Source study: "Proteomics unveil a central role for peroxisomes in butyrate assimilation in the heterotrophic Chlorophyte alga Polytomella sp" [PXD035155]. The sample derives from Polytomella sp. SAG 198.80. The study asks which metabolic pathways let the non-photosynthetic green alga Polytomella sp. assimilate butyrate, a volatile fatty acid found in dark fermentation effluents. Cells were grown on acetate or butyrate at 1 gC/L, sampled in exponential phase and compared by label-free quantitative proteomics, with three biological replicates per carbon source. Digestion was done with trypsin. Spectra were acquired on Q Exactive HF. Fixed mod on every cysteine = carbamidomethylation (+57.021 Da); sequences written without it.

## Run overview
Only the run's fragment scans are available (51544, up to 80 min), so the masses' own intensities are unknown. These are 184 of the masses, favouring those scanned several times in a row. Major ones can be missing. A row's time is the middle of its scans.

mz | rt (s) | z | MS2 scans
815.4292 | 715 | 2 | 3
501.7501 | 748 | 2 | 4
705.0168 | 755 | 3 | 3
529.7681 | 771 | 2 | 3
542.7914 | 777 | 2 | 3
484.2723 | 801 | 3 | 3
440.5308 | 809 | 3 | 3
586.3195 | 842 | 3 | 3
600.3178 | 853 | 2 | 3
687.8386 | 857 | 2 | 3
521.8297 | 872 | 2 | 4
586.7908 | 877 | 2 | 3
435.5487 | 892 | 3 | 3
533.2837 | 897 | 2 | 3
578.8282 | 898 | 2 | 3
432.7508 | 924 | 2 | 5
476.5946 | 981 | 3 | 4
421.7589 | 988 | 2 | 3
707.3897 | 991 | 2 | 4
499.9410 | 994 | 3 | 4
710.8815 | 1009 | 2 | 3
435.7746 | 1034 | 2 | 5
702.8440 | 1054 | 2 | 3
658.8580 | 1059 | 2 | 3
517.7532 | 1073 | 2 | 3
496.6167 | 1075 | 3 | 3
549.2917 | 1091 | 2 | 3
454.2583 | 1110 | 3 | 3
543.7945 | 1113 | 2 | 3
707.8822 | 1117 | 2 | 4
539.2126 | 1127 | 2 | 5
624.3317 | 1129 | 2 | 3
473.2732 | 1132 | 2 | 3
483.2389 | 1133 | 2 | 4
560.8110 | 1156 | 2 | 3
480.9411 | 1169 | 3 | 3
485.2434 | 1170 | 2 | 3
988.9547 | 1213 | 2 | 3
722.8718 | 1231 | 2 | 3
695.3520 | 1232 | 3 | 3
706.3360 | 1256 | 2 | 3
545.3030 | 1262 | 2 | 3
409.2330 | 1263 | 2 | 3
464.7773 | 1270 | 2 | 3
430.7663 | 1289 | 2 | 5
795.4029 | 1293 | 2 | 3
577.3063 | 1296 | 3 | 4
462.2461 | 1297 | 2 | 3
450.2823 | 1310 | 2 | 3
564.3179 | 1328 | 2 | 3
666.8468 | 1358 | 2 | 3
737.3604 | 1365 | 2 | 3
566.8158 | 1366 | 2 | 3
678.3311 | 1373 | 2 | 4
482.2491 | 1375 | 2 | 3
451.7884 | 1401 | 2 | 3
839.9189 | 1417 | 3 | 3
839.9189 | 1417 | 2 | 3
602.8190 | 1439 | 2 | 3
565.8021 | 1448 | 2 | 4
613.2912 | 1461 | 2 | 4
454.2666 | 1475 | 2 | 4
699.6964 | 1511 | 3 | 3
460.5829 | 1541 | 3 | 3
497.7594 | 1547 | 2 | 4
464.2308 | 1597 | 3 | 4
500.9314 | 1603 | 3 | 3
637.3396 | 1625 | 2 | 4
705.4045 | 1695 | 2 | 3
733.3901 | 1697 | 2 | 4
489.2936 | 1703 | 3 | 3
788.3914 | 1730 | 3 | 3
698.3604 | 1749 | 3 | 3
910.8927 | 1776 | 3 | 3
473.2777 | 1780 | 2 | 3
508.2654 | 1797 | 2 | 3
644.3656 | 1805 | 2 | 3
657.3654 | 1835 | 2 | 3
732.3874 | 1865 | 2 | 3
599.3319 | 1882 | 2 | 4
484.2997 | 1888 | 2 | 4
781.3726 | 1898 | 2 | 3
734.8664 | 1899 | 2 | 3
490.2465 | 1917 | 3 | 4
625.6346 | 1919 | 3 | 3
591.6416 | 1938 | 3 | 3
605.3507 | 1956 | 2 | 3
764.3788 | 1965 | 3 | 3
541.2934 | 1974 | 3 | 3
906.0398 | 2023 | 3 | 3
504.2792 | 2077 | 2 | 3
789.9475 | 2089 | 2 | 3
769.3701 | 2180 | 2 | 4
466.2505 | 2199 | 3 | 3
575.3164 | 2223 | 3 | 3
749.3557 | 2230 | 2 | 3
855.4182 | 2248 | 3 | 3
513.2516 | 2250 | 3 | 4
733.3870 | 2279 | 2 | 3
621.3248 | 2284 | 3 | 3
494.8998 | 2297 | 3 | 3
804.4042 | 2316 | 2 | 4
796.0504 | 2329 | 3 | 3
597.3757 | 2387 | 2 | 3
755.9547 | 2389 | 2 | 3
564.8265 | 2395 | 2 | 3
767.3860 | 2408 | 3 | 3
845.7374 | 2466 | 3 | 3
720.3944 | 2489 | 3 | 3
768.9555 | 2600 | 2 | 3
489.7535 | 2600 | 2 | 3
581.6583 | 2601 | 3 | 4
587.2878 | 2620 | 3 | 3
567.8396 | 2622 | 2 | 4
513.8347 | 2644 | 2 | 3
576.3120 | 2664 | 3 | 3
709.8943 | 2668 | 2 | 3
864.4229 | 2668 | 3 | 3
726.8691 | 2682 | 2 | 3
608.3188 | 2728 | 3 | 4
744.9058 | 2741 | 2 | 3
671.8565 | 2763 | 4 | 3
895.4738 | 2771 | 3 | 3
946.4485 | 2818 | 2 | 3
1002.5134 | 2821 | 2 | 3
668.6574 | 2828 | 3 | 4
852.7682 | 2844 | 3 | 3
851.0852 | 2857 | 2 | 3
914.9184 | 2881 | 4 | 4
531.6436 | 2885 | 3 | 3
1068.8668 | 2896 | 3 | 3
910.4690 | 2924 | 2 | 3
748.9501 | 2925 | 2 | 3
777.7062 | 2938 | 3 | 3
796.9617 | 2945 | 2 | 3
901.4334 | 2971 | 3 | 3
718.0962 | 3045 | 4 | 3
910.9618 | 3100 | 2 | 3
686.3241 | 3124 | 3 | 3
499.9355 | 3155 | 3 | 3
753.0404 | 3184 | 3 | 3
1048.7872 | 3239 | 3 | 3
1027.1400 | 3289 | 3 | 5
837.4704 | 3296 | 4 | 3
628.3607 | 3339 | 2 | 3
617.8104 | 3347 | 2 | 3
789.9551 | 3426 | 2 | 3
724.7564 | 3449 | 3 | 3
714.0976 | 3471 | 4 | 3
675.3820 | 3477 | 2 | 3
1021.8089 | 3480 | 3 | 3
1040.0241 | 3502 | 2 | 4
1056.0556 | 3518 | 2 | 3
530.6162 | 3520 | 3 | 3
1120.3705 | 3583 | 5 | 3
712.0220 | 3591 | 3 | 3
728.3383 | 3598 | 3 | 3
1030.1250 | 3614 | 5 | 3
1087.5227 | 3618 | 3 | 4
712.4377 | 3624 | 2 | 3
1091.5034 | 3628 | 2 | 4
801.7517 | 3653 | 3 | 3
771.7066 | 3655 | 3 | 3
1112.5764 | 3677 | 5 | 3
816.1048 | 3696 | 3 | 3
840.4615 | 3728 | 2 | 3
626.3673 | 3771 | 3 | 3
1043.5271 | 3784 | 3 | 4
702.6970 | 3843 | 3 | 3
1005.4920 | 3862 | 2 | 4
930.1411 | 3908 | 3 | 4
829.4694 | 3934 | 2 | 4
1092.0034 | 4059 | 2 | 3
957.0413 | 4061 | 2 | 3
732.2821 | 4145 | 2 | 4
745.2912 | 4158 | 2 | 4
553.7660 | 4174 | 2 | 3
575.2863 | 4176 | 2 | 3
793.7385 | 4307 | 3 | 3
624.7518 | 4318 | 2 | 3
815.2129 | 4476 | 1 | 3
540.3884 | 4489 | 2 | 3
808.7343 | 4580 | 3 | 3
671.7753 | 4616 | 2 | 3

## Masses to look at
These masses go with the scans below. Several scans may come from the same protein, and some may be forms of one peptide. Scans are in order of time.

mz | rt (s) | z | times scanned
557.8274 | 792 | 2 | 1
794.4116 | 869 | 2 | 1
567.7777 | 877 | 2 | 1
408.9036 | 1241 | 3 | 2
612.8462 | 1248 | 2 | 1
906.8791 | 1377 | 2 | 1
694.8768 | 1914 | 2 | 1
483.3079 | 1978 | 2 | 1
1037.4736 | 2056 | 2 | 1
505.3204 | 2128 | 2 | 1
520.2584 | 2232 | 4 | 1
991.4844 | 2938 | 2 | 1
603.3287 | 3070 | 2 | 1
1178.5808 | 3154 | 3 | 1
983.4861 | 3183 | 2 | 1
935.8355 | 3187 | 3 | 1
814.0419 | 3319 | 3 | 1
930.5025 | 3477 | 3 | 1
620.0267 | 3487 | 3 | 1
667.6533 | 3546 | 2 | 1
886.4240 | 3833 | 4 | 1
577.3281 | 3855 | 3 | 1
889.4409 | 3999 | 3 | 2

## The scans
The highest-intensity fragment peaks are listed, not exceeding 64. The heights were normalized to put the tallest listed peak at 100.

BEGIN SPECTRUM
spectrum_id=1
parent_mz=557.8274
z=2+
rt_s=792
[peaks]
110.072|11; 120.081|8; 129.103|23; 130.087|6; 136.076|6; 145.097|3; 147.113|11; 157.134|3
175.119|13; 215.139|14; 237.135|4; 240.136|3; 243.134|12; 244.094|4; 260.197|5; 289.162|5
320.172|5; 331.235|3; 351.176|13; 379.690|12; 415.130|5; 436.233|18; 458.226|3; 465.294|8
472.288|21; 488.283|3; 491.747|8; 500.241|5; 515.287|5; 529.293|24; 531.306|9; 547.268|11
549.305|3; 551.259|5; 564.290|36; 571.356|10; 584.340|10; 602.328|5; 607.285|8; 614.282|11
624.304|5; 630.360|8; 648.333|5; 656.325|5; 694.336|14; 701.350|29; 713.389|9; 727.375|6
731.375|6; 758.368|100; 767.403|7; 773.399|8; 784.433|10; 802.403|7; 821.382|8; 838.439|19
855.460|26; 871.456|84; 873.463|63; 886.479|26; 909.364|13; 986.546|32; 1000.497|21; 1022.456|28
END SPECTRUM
Best candidate: KLDQVEAAIK [99%]
Protein: 3-beta hydroxysteroid dehydrogenase/isomerase domain-containing protein (PPAR00522_LOCUS17047, A0A7S0VJY4, Polytomella parva)
Assigned peaks:
- 129.10: y1-H2O
- 130.09: y1-NH3
- 147.11: y1
- 260.20: y2
- 331.24: y3
- 531.31: y5
- 549.31: parent-NH3^2
- 584.34: b5
- 713.39: b6
- 767.40: b7-NH3
- 784.43: b7
- 838.44: b8-NH3
- 855.46: b8
- 873.46: y8
- 986.55: y9

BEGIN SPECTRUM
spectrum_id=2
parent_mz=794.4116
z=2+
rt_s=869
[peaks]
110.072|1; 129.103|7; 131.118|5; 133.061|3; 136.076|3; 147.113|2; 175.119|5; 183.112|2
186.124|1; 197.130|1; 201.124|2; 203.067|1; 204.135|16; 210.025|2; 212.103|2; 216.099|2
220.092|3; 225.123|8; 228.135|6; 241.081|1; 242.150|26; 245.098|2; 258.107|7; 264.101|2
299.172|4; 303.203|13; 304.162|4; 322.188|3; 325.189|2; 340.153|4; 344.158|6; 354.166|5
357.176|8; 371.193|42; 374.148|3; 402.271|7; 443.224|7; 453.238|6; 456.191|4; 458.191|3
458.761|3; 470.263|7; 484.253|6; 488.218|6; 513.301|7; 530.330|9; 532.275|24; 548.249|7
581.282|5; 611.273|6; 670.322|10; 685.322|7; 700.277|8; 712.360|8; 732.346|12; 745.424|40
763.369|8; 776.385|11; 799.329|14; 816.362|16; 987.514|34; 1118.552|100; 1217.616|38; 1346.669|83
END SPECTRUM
Best candidate: LQEVMNQSQQVVGK [99%]
Protein: Thioredoxin domain-containing protein (PPAR00522_LOCUS1046, A0A7S0UJQ5, Polytomella parva)
Assigned peaks:
- 129.10: y1-H2O
- 147.11: y1
- 186.12: y2-H2O
- 204.14: y2
- 216.10: int. QS
- 225.12: b2-NH3
- 228.14: int. QV
- 242.15: b2
- 258.11: int. QE
- 303.20: y3
- 344.16: int. QSQ
- 354.17: b3-NH3
- 357.18: int. QEV
- 371.19: b3
- 374.15: int. MNQ
- 402.27: y4
- 443.22: int. SQQV
- 453.24: b4-NH3
- 470.26: b4
- 488.22: int. QEVM
- 513.30: y5-NH3
- 530.33: y5
- 745.42: y7
- 987.51: y9
- 1346.67: y12

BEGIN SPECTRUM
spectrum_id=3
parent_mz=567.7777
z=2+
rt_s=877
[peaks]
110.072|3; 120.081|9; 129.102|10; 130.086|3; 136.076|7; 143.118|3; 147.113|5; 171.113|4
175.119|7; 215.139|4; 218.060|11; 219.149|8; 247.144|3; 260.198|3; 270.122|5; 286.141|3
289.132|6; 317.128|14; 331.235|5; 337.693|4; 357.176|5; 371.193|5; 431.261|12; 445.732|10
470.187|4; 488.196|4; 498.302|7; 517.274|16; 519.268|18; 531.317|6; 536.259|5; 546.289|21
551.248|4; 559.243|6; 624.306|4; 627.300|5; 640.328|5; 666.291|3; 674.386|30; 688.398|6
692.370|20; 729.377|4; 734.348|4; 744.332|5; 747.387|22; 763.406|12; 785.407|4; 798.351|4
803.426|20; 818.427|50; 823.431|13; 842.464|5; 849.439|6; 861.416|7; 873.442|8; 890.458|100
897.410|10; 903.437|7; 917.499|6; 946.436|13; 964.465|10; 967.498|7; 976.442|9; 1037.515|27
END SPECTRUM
Best candidate: CGVASEAEALK [99%]
Protein: Methyltransferase FkbM domain-containing protein (PPAR00522_LOCUS10330, A0A7S0V0L3, Polytomella parva)
Assigned peaks:
- 129.10: y1-H2O
- 130.09: y1-NH3
- 147.11: y1
- 218.06: b2
- 260.20: y2
- 289.13: a3
- 317.13: b3
- 331.24: y3
- 531.32: y5
- 729.38: y7-H2O
- 747.39: y7
- 818.43: y8
- 917.50: y9

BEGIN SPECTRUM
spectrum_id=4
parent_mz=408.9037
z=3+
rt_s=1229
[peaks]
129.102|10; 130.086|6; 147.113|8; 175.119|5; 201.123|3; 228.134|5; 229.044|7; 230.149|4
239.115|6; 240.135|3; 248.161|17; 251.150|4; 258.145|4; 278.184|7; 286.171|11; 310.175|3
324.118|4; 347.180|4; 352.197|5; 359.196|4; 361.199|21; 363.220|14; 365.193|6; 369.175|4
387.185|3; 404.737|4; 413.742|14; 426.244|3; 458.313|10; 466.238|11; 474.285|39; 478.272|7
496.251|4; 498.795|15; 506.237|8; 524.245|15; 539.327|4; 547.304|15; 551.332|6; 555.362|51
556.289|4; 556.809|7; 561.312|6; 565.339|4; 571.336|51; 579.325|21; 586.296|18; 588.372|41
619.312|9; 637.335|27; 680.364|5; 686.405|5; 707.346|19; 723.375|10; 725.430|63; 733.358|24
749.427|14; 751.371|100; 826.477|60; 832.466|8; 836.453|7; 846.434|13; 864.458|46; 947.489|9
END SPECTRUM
Best candidate: IN(deam)GLTHLNITK [95%]
Protein: Adenylosuccinate synthetase (A6XGV9, Polytomella parva)
Assigned peaks:
- 129.10: y1-H2O
- 130.09: y1-NH3
- 147.11: y1
- 201.12: a2
- 228.13: int. LN
- 230.15: y2-H2O
- 239.12: int. TH
- 248.16: y2
- 251.15: int. HL
- 258.15: a3
- 352.20: int. LTH
- 363.22: y6^2
- 365.19: int. HLN
- 387.19: int. N(deam)GLT
- 404.74: y7-H2O^2
- 413.74: y7^2
- 466.24: int. THLN
- 498.80: y9^2
- 547.30: y10-H2O^2
- 588.37: y5
- 637.34: b6
- 725.43: y6
- 826.48: y7
- 864.46: b8

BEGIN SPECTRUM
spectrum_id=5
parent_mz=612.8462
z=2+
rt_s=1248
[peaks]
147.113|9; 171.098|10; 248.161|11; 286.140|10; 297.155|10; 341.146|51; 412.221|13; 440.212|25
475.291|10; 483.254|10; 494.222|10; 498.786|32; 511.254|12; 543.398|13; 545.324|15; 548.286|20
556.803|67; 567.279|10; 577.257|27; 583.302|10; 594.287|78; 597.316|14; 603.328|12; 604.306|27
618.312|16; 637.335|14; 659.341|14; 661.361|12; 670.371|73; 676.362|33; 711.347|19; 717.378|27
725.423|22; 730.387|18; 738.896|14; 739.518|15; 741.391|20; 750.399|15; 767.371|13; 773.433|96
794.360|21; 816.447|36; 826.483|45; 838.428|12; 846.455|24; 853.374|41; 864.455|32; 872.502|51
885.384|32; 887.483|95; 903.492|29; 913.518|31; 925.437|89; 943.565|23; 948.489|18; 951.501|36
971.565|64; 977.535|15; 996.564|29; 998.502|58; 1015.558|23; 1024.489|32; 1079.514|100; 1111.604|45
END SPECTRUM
Same neutral mass as scan 4, in a different charge state and at about the same time. The peaks in common include scan 4's b6, b8, y1, y2, y6, y7 and y9^2.
Best candidate: IN(deam)GLTHLNITK [90%]
Protein: Adenylosuccinate synthetase (A6XGV9, Polytomella parva)
Assigned peaks:
- 147.11: y1
- 248.16: y2
- 286.14: b3
- 475.29: y4
- 483.25: b5-NH3
- 498.79: y9^2
- 637.34: b6
- 725.42: y6
- 826.48: y7
- 846.46: b8-H2O
- 864.46: b8
- 977.54: b9
- 1111.60: y10

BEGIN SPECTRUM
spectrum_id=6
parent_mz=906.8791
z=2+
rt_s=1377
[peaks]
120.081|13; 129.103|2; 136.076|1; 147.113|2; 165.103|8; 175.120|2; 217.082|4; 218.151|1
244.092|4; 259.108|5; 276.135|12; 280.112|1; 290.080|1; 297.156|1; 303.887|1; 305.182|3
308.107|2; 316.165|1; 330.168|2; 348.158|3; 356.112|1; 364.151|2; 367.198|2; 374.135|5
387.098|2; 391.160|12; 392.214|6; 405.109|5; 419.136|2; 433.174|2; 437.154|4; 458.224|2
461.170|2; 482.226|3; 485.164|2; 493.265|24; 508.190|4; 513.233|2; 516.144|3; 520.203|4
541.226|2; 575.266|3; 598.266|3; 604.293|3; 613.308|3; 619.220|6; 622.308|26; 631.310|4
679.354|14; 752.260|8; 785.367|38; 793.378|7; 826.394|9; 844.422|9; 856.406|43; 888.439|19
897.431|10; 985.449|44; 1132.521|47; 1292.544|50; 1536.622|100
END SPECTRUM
Best candidate: FQDECFEAYETSSAK with an M+1 precursor [99%]
Protein: Uncharacterized protein (PPAR00522_LOCUS3723, A0A7S0YBM8, Polytomella parva)
Assigned peaks:
- 120.08: Imm-F
- 129.10: y1-H2O
- 136.08: Imm-Y
- 147.11: y1
- 218.15: y2
- 244.09: int. QD
- 259.11: b2-NH3
- 276.14: b2
- 280.11: int. CF-CO
- 290.08: int. EC
- 305.18: y3
- 308.11: int. CF
- 348.16: int. FEA
- 364.15: int. EAY
- 374.14: b3-NH3
- 387.10: int. DEC-H2O
- 391.16: b3
- 392.21: y4
- 405.11: int. DEC
- 493.27: y5
- 508.19: int. CFEA
- 520.20: b4
- 604.29: y6-H2O
- 622.31: y6
- 785.37: y7
- 856.41: y8
- 985.45: y9
- 1132.52: y10
- 1292.54: y11
- 1536.62: y13

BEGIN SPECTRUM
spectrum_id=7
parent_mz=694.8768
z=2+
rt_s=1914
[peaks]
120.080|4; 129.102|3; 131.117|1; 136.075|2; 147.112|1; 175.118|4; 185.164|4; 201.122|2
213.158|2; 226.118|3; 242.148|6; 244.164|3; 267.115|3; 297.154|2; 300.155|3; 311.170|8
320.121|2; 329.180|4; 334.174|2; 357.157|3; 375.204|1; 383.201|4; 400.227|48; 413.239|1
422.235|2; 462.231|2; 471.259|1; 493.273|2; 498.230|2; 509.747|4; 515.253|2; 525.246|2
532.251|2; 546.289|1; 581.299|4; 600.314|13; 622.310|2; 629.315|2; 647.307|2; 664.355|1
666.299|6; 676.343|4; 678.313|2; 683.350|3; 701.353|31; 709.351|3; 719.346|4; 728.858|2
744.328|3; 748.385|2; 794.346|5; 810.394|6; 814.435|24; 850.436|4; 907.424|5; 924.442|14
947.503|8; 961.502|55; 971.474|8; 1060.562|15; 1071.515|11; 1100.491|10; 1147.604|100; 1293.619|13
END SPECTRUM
Best candidate: IQSVFISVDPQR [99%]
Protein: Thioredoxin domain-containing protein (PPAR00522_LOCUS1046, A0A7S0UJQ5, Polytomella parva)
Assigned peaks:
- 120.08: Imm-F
- 175.12: y1
- 201.12: int. IS
- 226.12: int. PQ
- 242.15: b2
- 311.17: b3-H2O
- 329.18: b3
- 334.17: int. SVF
- 383.20: y3-NH3
- 400.23: y3
- 462.23: int. QSVF
- 498.23: y4-NH3
- 515.25: y4
- 701.35: y6
- 814.44: y7
- 961.50: y8
- 1060.56: y9
- 1147.60: y10

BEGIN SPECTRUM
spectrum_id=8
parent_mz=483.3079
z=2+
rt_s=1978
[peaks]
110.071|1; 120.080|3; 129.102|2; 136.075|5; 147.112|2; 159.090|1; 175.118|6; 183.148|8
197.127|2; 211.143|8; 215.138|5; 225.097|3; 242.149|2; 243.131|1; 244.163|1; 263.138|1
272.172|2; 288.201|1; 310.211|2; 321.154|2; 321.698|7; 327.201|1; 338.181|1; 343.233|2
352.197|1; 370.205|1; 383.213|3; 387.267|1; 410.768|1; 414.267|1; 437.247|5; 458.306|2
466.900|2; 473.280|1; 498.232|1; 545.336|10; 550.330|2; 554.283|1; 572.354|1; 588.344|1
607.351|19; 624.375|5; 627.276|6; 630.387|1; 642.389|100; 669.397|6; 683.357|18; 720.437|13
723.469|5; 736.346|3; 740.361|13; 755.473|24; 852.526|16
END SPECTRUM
Best candidate: LPLPSAVLR [99%]
Protein: CCAAT-binding factor domain-containing protein (PPAR00522_LOCUS6075, A0A7S0YD13, Polytomella parva)
Assigned peaks:
- 175.12: y1
- 183.15: a2
- 211.14: b2
- 288.20: y2
- 321.70: y6^2
- 387.27: y3
- 458.31: y4
- 545.34: y5
- 624.38: y6-H2O
- 642.39: y6
- 755.47: y7
- 852.53: y8

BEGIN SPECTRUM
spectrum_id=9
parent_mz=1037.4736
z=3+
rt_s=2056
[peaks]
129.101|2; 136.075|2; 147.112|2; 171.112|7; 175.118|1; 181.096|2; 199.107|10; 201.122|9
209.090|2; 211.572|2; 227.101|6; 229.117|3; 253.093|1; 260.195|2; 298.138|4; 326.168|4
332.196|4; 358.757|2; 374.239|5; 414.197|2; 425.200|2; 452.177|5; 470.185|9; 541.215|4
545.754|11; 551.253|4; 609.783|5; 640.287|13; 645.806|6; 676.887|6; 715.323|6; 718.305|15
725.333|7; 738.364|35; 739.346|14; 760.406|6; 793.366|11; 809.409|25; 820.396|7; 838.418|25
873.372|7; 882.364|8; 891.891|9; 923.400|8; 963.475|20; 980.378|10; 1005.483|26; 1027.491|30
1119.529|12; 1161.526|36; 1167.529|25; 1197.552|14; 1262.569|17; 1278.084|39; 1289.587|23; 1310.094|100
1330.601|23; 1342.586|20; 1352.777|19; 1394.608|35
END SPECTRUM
Best candidate: no reliable match

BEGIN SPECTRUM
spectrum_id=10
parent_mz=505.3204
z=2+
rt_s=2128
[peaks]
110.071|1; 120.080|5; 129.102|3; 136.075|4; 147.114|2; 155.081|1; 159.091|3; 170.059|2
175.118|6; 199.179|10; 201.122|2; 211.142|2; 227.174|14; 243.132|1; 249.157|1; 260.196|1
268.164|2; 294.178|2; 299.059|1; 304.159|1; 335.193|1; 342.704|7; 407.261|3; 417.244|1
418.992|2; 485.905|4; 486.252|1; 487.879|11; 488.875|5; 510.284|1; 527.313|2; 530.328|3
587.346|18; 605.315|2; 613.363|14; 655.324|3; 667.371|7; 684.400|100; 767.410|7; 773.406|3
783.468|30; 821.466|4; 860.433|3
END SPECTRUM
Best candidate: ILVPGLIER [99%]
Protein: TOG domain-containing protein (PPAR00522_LOCUS5960, A0A7S0UYI6, Polytomella parva)
Assigned peaks:
- 155.08: int. PG
- 175.12: y1
- 199.18: a2
- 227.17: b2
- 243.13: int. IE
- 268.16: int. PGL
- 294.18: y5^2
- 304.16: y2
- 342.70: y6^2
- 417.24: y3
- 530.33: y4
- 587.35: y5
- 667.37: y6-NH3
- 684.40: y6
- 783.47: y7

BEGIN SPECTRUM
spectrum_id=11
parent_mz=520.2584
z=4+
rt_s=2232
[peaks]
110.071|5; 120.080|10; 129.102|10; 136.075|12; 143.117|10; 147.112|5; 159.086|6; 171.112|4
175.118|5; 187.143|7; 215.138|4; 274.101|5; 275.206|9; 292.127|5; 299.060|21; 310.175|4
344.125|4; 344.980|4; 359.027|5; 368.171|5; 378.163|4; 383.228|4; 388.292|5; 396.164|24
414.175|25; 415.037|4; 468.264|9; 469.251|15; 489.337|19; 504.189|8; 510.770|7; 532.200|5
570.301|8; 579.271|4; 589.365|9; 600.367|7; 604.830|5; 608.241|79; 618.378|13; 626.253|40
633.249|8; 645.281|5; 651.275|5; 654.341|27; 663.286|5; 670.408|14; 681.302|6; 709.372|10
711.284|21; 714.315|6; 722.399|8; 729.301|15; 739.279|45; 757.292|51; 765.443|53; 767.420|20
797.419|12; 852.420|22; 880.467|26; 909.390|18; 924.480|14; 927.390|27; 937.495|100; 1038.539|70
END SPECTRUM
Best candidate: EFHPDMIGLTGDFETIKK [99%]
Protein: Thioredoxin domain-containing protein (PPAR00522_LOCUS1046, A0A7S0UJQ5, Polytomella parva)
Assigned peaks:
- 110.07: Imm-H
- 120.08: Imm-F
- 129.10: y1-H2O
- 143.12: int. IG-CO
- 147.11: y1
- 171.11: int. IG
- 187.14: int. LT-CO
- 215.14: int. LT
- 274.10: int. TGD
- 275.21: y2
- 344.13: int. PDM
- 378.16: int. FET
- 383.23: y6^2
- 388.29: y3
- 396.16: b3-H2O
- 414.18: b3
- 469.25: y8^2
- 489.34: y4
- 510.77: y9-H2O^2
- 600.37: y5-H2O
- 604.83: y11^2
- 608.24: b5-H2O
- 618.38: y5
- 626.25: b5
- 729.30: a6
- 739.28: b6-H2O
- 757.29: b6
- 765.44: y6
- 880.47: y7
- 909.39: b8-H2O
- 927.39: b8
- 937.50: y8
- 1038.54: y9

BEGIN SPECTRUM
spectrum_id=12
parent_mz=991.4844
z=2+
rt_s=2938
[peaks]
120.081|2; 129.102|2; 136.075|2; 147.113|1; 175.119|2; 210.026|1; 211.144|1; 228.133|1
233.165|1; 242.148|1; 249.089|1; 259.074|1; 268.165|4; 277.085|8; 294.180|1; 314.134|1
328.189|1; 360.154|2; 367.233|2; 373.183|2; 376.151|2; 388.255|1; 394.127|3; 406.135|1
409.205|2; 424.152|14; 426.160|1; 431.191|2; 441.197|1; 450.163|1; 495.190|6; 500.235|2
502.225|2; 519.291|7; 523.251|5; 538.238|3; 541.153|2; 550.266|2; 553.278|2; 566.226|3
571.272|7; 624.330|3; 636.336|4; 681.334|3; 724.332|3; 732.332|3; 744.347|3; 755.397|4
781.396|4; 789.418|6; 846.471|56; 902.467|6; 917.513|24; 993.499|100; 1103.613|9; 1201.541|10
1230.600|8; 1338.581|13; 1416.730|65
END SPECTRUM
Best candidate: M(ox)EFAAPTDSVAPLINDFK [99%]
Protein: Mitochondrial ribosomal protein S6 (PPAR00522_LOCUS8703, A0A7S0YER5, Polytomella parva)
Assigned peaks:
- 120.08: Imm-F
- 129.10: y1-H2O
- 147.11: y1
- 211.14: int. PL
- 228.13: int. IN
- 249.09: a2
- 259.07: b2-H2O
- 268.17: int. VAP
- 277.09: b2
- 294.18: y2
- 314.13: int. PTD
- 360.15: b3-CH4SO
- 409.21: y3
- 424.15: b3
- 431.19: b4-CH4SO
- 495.19: b4
- 500.24: int. PTDSV
- 523.25: y4
- 566.23: b5
- 571.27: int. PTDSVA
- 636.34: y5
- 846.47: y7
- 917.51: y8
- 1103.61: y10
- 1416.73: y13

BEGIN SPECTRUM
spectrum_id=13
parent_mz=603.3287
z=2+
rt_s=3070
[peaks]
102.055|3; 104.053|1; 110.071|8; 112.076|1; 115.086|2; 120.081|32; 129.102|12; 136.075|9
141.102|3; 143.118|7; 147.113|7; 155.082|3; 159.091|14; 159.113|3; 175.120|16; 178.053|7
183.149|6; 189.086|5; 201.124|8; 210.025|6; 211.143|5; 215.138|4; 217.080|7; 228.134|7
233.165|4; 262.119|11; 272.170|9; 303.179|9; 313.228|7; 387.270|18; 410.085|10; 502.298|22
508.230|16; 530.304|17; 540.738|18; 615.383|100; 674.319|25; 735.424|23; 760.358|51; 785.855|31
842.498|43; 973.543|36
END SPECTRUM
Best candidate: TDFNIIDLVR [99%]
Protein: Bromodomain associated domain-containing protein (PPAR00522_LOCUS21084, A0A7S0VJ22, Polytomella parva)
Assigned peaks:
- 120.08: Imm-F
- 175.12: y1
- 189.09: a2
- 217.08: b2
- 387.27: y3
- 502.30: y4
- 615.38: y5
- 842.50: y7

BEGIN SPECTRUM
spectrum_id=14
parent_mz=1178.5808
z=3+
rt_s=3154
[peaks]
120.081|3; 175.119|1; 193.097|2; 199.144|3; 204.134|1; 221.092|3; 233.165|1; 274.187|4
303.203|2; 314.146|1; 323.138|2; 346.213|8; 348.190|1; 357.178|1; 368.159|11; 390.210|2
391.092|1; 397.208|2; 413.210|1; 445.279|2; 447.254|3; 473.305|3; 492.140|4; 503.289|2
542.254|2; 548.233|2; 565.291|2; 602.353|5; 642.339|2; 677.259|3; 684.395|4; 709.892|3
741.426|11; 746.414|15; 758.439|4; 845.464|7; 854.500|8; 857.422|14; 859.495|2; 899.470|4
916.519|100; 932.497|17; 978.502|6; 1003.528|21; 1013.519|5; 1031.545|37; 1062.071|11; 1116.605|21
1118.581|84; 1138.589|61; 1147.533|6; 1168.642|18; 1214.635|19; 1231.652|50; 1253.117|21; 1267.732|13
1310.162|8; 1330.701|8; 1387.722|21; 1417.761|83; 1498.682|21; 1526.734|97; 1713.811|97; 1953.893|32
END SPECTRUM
Best candidate: GYFLGDDFINDSRPSATTTSGVLSN(deam)GIGSVLSQR with an M+1 precursor [90%]
Protein: DUF155 domain-containing protein (PPAR00522_LOCUS354, A0A7S0UN55, Polytomella parva)
Assigned peaks:
- 120.08: Imm-F
- 175.12: y1
- 193.10: a2
- 221.09: b2
- 357.18: int. PSAT
- 368.16: b3
- 390.21: y3
- 503.29: y4
- 602.35: y5
- 746.41: y7
- 859.50: y8
- 916.52: y9
- 1013.52: y10-H2O
- 1031.55: y10
- 1118.58: y11
- 1138.59: y23^2
- 1214.64: y12-NH3
- 1231.65: y12
- 1253.12: y25^2
- 1526.73: y30^2

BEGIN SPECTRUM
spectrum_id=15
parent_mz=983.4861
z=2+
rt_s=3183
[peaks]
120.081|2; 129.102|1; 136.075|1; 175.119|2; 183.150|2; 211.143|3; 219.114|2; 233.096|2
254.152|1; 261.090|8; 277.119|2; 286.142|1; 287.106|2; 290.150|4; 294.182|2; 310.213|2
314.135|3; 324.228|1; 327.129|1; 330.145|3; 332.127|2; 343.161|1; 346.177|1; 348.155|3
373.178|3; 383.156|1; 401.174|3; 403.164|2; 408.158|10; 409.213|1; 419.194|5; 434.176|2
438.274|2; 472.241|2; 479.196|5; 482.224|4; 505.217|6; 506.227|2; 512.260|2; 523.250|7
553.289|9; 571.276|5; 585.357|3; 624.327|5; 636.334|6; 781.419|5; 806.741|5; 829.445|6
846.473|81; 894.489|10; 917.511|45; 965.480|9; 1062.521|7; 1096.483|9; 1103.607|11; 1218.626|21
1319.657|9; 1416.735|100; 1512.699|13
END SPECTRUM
Compared with scan 12, the neutral mass is about 16.00 Da lighter. Recurring here: scan 12's y2, y3, y4, y5, y7, y8, y10 and y13. Shifted by that mass: that scan's b2 to 261.09, b3 to 408.16, b4 to 479.20.
Best candidate: MEFAAPTDSVAPLINDFK [99%]
Protein: Mitochondrial ribosomal protein S6 (PPAR00522_LOCUS8703, A0A7S0YER5, Polytomella parva)
Assigned peaks:
- 120.08: Imm-F
- 129.10: y1-H2O
- 183.15: int. PL-CO
- 211.14: int. PL
- 219.11: int. FA
- 233.10: a2
- 261.09: b2
- 277.12: int. EF
- 290.15: int. FAA
- 294.18: y2
- 314.14: int. PTD
- 324.23: int. PLI
- 330.15: int. EFA-H2O
- 343.16: int. IND
- 348.16: int. EFA
- 408.16: b3
- 409.21: y3
- 419.19: int. EFAA
- 438.27: int. PLIN
- 479.20: b4
- 506.23: y4-NH3
- 523.25: y4
- 571.28: int. PTDSVA
- 636.33: y5
- 829.45: y7-NH3
- 846.47: y7
- 917.51: y8
- 1103.61: y10
- 1218.63: y11
- 1416.74: y13

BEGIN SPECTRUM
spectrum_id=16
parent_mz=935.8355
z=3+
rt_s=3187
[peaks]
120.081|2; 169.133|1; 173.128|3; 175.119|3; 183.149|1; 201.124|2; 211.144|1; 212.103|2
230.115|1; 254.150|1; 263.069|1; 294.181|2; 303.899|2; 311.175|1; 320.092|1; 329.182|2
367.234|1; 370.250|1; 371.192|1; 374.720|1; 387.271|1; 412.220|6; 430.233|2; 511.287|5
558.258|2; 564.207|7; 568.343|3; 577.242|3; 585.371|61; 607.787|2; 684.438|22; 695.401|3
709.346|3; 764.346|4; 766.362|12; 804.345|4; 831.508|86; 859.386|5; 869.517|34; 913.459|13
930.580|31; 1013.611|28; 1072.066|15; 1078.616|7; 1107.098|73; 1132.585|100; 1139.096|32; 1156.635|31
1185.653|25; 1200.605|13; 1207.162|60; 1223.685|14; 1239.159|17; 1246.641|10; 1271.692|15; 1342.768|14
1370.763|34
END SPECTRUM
Best candidate: SLQTVALRPSGIFGEGDM(ox)VFVPTLVR [90%]
Protein: 3-beta hydroxysteroid dehydrogenase/isomerase domain-containing protein (PPAR00522_LOCUS17047, A0A7S0VJY4, Polytomella parva)
Assigned peaks:
- 120.08: Imm-F
- 173.13: a2
- 175.12: y1
- 201.12: b2
- 212.10: int. QT-H2O
- 230.12: int. QT
- 263.07: int. DM(ox)
- 311.18: b3-H2O
- 320.09: int. GDM(ox)
- 329.18: b3
- 370.25: y3-NH3
- 387.27: y3
- 412.22: b4-H2O
- 430.23: b4
- 511.29: b5-H2O
- 568.34: y5-NH3
- 585.37: y5
- 684.44: y6
- 695.40: b7-H2O
- 831.51: y7
- 869.52: b8
- 930.58: y8
- 1013.61: y9-CH4SO
- 1139.10: y21^2
- 1207.16: y23-CH4SO^2
- 1239.16: y23^2
- 1370.76: b13

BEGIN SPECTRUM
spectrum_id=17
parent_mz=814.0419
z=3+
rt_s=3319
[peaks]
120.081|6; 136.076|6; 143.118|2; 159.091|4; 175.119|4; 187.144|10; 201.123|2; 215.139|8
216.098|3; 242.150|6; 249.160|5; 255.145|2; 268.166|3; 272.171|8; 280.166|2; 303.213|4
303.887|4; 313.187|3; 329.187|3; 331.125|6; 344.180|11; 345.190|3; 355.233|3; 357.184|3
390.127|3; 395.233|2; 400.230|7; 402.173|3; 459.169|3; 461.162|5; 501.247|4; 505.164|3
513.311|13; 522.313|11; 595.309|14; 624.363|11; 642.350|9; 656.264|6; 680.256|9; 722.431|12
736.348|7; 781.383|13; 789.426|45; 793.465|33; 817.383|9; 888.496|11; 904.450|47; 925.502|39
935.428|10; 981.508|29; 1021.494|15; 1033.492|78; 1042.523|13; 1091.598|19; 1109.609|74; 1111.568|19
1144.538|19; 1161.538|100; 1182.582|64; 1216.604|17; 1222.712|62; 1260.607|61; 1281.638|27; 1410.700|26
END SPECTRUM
Best candidate: SDQYDAVWSQVQEDFELQPR [99%]
Protein: DUF155 domain-containing protein (PPAR00522_LOCUS354, A0A7S0UN55, Polytomella parva)
Assigned peaks:
- 120.08: Imm-F
- 136.08: Imm-Y
- 159.09: Imm-W
- 175.12: y1
- 255.15: y2-NH3
- 272.17: y2
- 331.13: b3
- 400.23: y3
- 402.17: int. WSQ
- 501.25: int. VWSQ
- 513.31: y4
- 642.35: y5
- 680.26: b6
- 789.43: y6
- 904.45: y7
- 1033.49: y8
- 1144.54: y9-NH3
- 1161.54: y9
- 1260.61: y10

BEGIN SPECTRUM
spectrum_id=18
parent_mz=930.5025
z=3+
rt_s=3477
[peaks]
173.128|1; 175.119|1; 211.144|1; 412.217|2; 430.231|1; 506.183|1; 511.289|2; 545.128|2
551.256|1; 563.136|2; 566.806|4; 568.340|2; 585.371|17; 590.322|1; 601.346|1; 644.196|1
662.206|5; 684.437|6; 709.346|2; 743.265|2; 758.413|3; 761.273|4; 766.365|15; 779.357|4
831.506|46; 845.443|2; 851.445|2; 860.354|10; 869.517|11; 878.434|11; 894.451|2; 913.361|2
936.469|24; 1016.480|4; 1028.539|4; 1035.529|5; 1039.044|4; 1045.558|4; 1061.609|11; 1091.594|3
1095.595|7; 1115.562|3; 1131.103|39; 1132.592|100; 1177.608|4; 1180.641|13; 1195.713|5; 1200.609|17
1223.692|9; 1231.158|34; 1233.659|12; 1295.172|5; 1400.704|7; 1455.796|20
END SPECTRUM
Against scan 16, this peptide measures about 16.00 Da lighter. Shared peaks include scan 16's b4, b8, y1, y5, y6 and y7. Shifted by that mass, divided by the ion's charge: scan 16's y21^2 to 1131.10, y23^2 to 1231.16.
Best candidate: SLQTVALRPSGIFGEGDMVFVPTLVR [99%]
Protein: 3-beta hydroxysteroid dehydrogenase/isomerase domain-containing protein (PPAR00522_LOCUS17047, A0A7S0VJY4, Polytomella parva)
Assigned peaks:
- 173.13: a2
- 175.12: y1
- 412.22: b4-H2O
- 430.23: b4
- 511.29: b5-H2O
- 568.34: y5-NH3
- 585.37: y5
- 684.44: y6
- 831.51: y7
- 869.52: b8
- 1039.04: y19^2
- 1061.61: y9
- 1095.60: y20^2
- 1131.10: y21^2
- 1180.64: y22^2
- 1195.71: a12
- 1223.69: b12
- 1231.16: y23^2
- 1233.66: y11
- 1295.17: y24^2

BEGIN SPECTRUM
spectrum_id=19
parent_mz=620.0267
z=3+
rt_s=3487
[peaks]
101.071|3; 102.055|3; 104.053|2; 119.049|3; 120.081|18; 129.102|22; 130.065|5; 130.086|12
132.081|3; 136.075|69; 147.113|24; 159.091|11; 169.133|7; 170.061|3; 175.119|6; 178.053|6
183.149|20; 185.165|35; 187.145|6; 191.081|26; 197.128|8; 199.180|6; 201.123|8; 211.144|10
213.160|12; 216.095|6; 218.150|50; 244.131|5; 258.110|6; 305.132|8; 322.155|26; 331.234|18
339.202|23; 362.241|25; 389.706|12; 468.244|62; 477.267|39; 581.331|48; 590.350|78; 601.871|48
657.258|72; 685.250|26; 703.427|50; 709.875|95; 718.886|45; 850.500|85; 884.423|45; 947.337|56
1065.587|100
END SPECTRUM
Best candidate: IVPIQELSQFLLDSKK [99%]
Protein: DUF155 domain-containing protein (PPAR00522_LOCUS354, A0A7S0UN55, Polytomella parva)
Assigned peaks:
- 101.07: Imm-Q
- 102.06: Imm-E
- 120.08: Imm-F
- 129.10: y1-H2O
- 130.09: y1-NH3
- 147.11: y1
- 169.13: int. VP-CO
- 183.15: int. PI-CO
- 185.17: a2
- 197.13: int. VP
- 201.12: int. LS
- 211.14: int. PI
- 213.16: b2
- 258.11: int. QE
- 339.20: int. PIQ
- 362.24: y3
- 468.24: int. PIQE
- 477.27: y4
- 581.33: y10-NH3^2
- 590.35: y5
- 703.43: y6
- 709.88: y12-NH3^2
- 850.50: y7
- 1065.59: y9

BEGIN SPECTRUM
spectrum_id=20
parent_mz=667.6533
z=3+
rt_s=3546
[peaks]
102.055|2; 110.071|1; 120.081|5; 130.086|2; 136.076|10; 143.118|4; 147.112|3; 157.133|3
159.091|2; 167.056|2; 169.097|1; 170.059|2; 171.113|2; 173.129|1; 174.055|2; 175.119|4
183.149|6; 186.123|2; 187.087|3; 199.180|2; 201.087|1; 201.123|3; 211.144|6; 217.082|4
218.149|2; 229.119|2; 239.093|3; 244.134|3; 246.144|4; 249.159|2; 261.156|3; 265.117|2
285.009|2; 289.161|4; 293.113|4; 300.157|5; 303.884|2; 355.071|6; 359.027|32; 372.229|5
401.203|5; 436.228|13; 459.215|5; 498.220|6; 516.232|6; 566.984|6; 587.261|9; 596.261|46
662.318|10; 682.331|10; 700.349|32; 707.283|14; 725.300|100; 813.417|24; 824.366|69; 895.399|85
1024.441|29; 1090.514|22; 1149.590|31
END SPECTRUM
Best candidate: no reliable match

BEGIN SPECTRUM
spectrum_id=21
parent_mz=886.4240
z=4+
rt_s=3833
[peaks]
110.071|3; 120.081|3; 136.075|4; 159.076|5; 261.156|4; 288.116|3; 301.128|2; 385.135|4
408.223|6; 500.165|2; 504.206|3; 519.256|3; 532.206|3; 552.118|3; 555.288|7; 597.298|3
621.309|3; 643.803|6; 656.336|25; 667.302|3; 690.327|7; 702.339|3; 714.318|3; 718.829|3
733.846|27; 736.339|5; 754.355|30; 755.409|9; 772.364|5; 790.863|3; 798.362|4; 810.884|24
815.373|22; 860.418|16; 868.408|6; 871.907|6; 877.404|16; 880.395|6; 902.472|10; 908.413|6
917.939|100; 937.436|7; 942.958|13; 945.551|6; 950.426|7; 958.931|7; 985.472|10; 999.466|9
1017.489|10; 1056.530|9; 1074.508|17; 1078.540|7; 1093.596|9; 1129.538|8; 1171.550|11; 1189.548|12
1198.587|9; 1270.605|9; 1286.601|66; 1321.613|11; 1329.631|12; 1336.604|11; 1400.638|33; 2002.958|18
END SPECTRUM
Best candidate: TGESADDYLVDHSIIHYLINPDGDFVTFFNK [99%]
Protein: Thioredoxin domain-containing protein (PPAR00522_LOCUS1046, A0A7S0UJQ5, Polytomella parva)
Assigned peaks:
- 110.07: Imm-H
- 120.08: Imm-F
- 136.08: Imm-Y
- 159.08: b2
- 261.16: y2
- 288.12: b3
- 385.14: int. PDGD
- 408.22: y3
- 555.29: y4
- 643.80: y11^2
- 656.34: y5
- 755.41: y6
- 868.41: b16-H2O^2
- 877.40: b16^2
- 902.47: y7
- 958.93: b17^2
- 1017.49: y8
- 1074.51: y9
- 1171.55: y10-H2O
- 1189.55: y10
- 1286.60: y11
- 1400.64: y12

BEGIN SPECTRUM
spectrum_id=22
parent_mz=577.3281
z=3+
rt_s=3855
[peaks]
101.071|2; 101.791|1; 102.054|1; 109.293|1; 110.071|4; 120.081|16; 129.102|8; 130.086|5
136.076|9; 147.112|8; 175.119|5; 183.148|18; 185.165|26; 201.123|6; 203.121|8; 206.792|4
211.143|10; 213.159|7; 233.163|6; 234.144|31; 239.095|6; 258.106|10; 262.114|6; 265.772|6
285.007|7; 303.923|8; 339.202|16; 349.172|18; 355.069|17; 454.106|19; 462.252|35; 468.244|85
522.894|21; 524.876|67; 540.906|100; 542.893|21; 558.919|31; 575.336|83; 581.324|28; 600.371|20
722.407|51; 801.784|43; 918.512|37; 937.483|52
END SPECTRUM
Compared with scan 19, the neutral mass is about 128.10 Da lighter. Recurring here: scan 19's b2 and y1. Moved by the same mass: scan 19's y3 to 234.14 (y2 here), y4 to 349.17 (y3 here), y5 to 462.25 (y4 here), y6 to 575.34 (y5 here), y7 to 722.41 (y6 here).
Best candidate: IVPIQELSQFLLDSK [99%]
Protein: DUF155 domain-containing protein (PPAR00522_LOCUS354, A0A7S0UN55, Polytomella parva)
Assigned peaks:
- 101.07: Imm-Q
- 102.05: Imm-E
- 120.08: Imm-F
- 129.10: y1-H2O
- 130.09: y1-NH3
- 147.11: y1
- 185.17: a2
- 213.16: b2
- 234.14: y2
- 339.20: int. PIQ
- 349.17: y3
- 462.25: y4
- 468.24: int. PIQE
- 575.34: y5
- 581.32: int. PIQEL
- 722.41: y6
- 937.48: y8

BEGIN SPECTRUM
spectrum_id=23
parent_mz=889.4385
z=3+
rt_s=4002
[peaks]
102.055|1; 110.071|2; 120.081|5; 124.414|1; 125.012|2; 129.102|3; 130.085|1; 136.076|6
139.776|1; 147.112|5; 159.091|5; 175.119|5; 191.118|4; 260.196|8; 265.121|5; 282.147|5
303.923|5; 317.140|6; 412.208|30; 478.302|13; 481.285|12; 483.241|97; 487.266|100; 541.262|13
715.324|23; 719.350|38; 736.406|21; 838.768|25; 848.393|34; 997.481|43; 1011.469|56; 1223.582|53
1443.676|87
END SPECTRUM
Best candidate: AFPSNLEVLEDVEIVYETMPGWK [90%]
Protein: Adenylosuccinate synthetase (A6XGV9, Polytomella parva)
Assigned peaks:
- 102.06: Imm-E
- 120.08: Imm-F
- 129.10: y1-H2O
- 130.09: y1-NH3
- 136.08: Imm-Y
- 147.11: y1
- 159.09: Imm-W
- 191.12: a2
- 487.27: y4
- 541.26: int. PSNLE
- 719.35: y6
- 848.39: y7
- 1011.47: y8
- 1443.68: b13

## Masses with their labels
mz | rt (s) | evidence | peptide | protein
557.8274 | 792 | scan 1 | KLDQVEAAIK | 3-beta hydroxysteroid dehydrogenase/isomerase domain-containing protein (A0A7S0VJY4)
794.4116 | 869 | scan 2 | LQEVMNQSQQVVGK | Thioredoxin domain-containing protein (A0A7S0UJQ5)
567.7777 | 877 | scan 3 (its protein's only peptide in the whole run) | CGVASEAEALK | Methyltransferase FkbM domain-containing protein (A0A7S0V0L3) (rests on one peptide)
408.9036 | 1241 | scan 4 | IN(deam)GLTHLNITK | Adenylosuccinate synthetase (A6XGV9)
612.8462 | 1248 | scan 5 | IN(deam)GLTHLNITK | Adenylosuccinate synthetase (A6XGV9)
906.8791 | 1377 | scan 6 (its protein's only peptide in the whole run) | FQDECFEAYETSSAK with an M+1 precursor | Uncharacterized protein (A0A7S0YBM8) (rests on one peptide)
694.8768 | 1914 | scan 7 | IQSVFISVDPQR | Thioredoxin domain-containing protein (A0A7S0UJQ5)
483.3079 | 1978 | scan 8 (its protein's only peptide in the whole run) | LPLPSAVLR | CCAAT-binding factor domain-containing protein (A0A7S0YD13) (rests on one peptide)
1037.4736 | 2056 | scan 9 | unknown | -
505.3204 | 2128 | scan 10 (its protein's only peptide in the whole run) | ILVPGLIER | TOG domain-containing protein (A0A7S0UYI6) (rests on one peptide)
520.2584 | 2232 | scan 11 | EFHPDMIGLTGDFETIKK | Thioredoxin domain-containing protein (A0A7S0UJQ5)
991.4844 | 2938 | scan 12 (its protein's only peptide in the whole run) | M(ox)EFAAPTDSVAPLINDFK | Mitochondrial ribosomal protein S6 (A0A7S0YER5) (rests on one peptide)
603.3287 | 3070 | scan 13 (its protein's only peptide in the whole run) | TDFNIIDLVR | Bromodomain associated domain-containing protein (A0A7S0VJ22) (rests on one peptide)
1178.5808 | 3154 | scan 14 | GYFLGDDFINDSRPSATTTSGVLSN(deam)GIGSVLSQR with an M+1 precursor | DUF155 domain-containing protein (A0A7S0UN55)
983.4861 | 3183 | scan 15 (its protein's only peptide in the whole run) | MEFAAPTDSVAPLINDFK | Mitochondrial ribosomal protein S6 (A0A7S0YER5) (rests on one peptide)
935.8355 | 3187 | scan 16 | SLQTVALRPSGIFGEGDM(ox)VFVPTLVR | 3-beta hydroxysteroid dehydrogenase/isomerase domain-containing protein (A0A7S0VJY4)
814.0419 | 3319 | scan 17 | SDQYDAVWSQVQEDFELQPR | DUF155 domain-containing protein (A0A7S0UN55)
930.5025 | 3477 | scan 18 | SLQTVALRPSGIFGEGDMVFVPTLVR | 3-beta hydroxysteroid dehydrogenase/isomerase domain-containing protein (A0A7S0VJY4)
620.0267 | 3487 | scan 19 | IVPIQELSQFLLDSKK | DUF155 domain-containing protein (A0A7S0UN55)
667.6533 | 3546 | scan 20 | unknown | -
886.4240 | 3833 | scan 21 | TGESADDYLVDHSIIHYLINPDGDFVTFFNK | Thioredoxin domain-containing protein (A0A7S0UJQ5)
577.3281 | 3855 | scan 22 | IVPIQELSQFLLDSK | DUF155 domain-containing protein (A0A7S0UN55)
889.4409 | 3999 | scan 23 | AFPSNLEVLEDVEIVYETMPGWK | Adenylosuccinate synthetase (A6XGV9)

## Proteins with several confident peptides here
- Scans 1, 16 and 18: 2 peptides of 3-beta hydroxysteroid dehydrogenase/isomerase domain-containing protein (PPAR00522_LOCUS17047, A0A7S0VJY4, Polytomella parva). These scans cover residues 56-65 and 162-187 of its 362 residues.
- Scans 2, 7, 11 and 21: 4 peptides of Thioredoxin domain-containing protein (PPAR00522_LOCUS1046, A0A7S0UJQ5, Polytomella parva). These scans cover residues 85-98, 160-171, 183-200 and 212-242 of its 278 residues.
- Scans 4, 5 and 23: 2 peptides of Adenylosuccinate synthetase (A6XGV9, Polytomella parva). These scans cover residues 10-20 and 46-68 of its 119 residues.
- Scans 14, 17, 19 and 22: 4 peptides of DUF155 domain-containing protein (PPAR00522_LOCUS354, A0A7S0UN55, Polytomella parva). These scans cover residues 122-155, 392-411 and 419-434 of its 479 residues.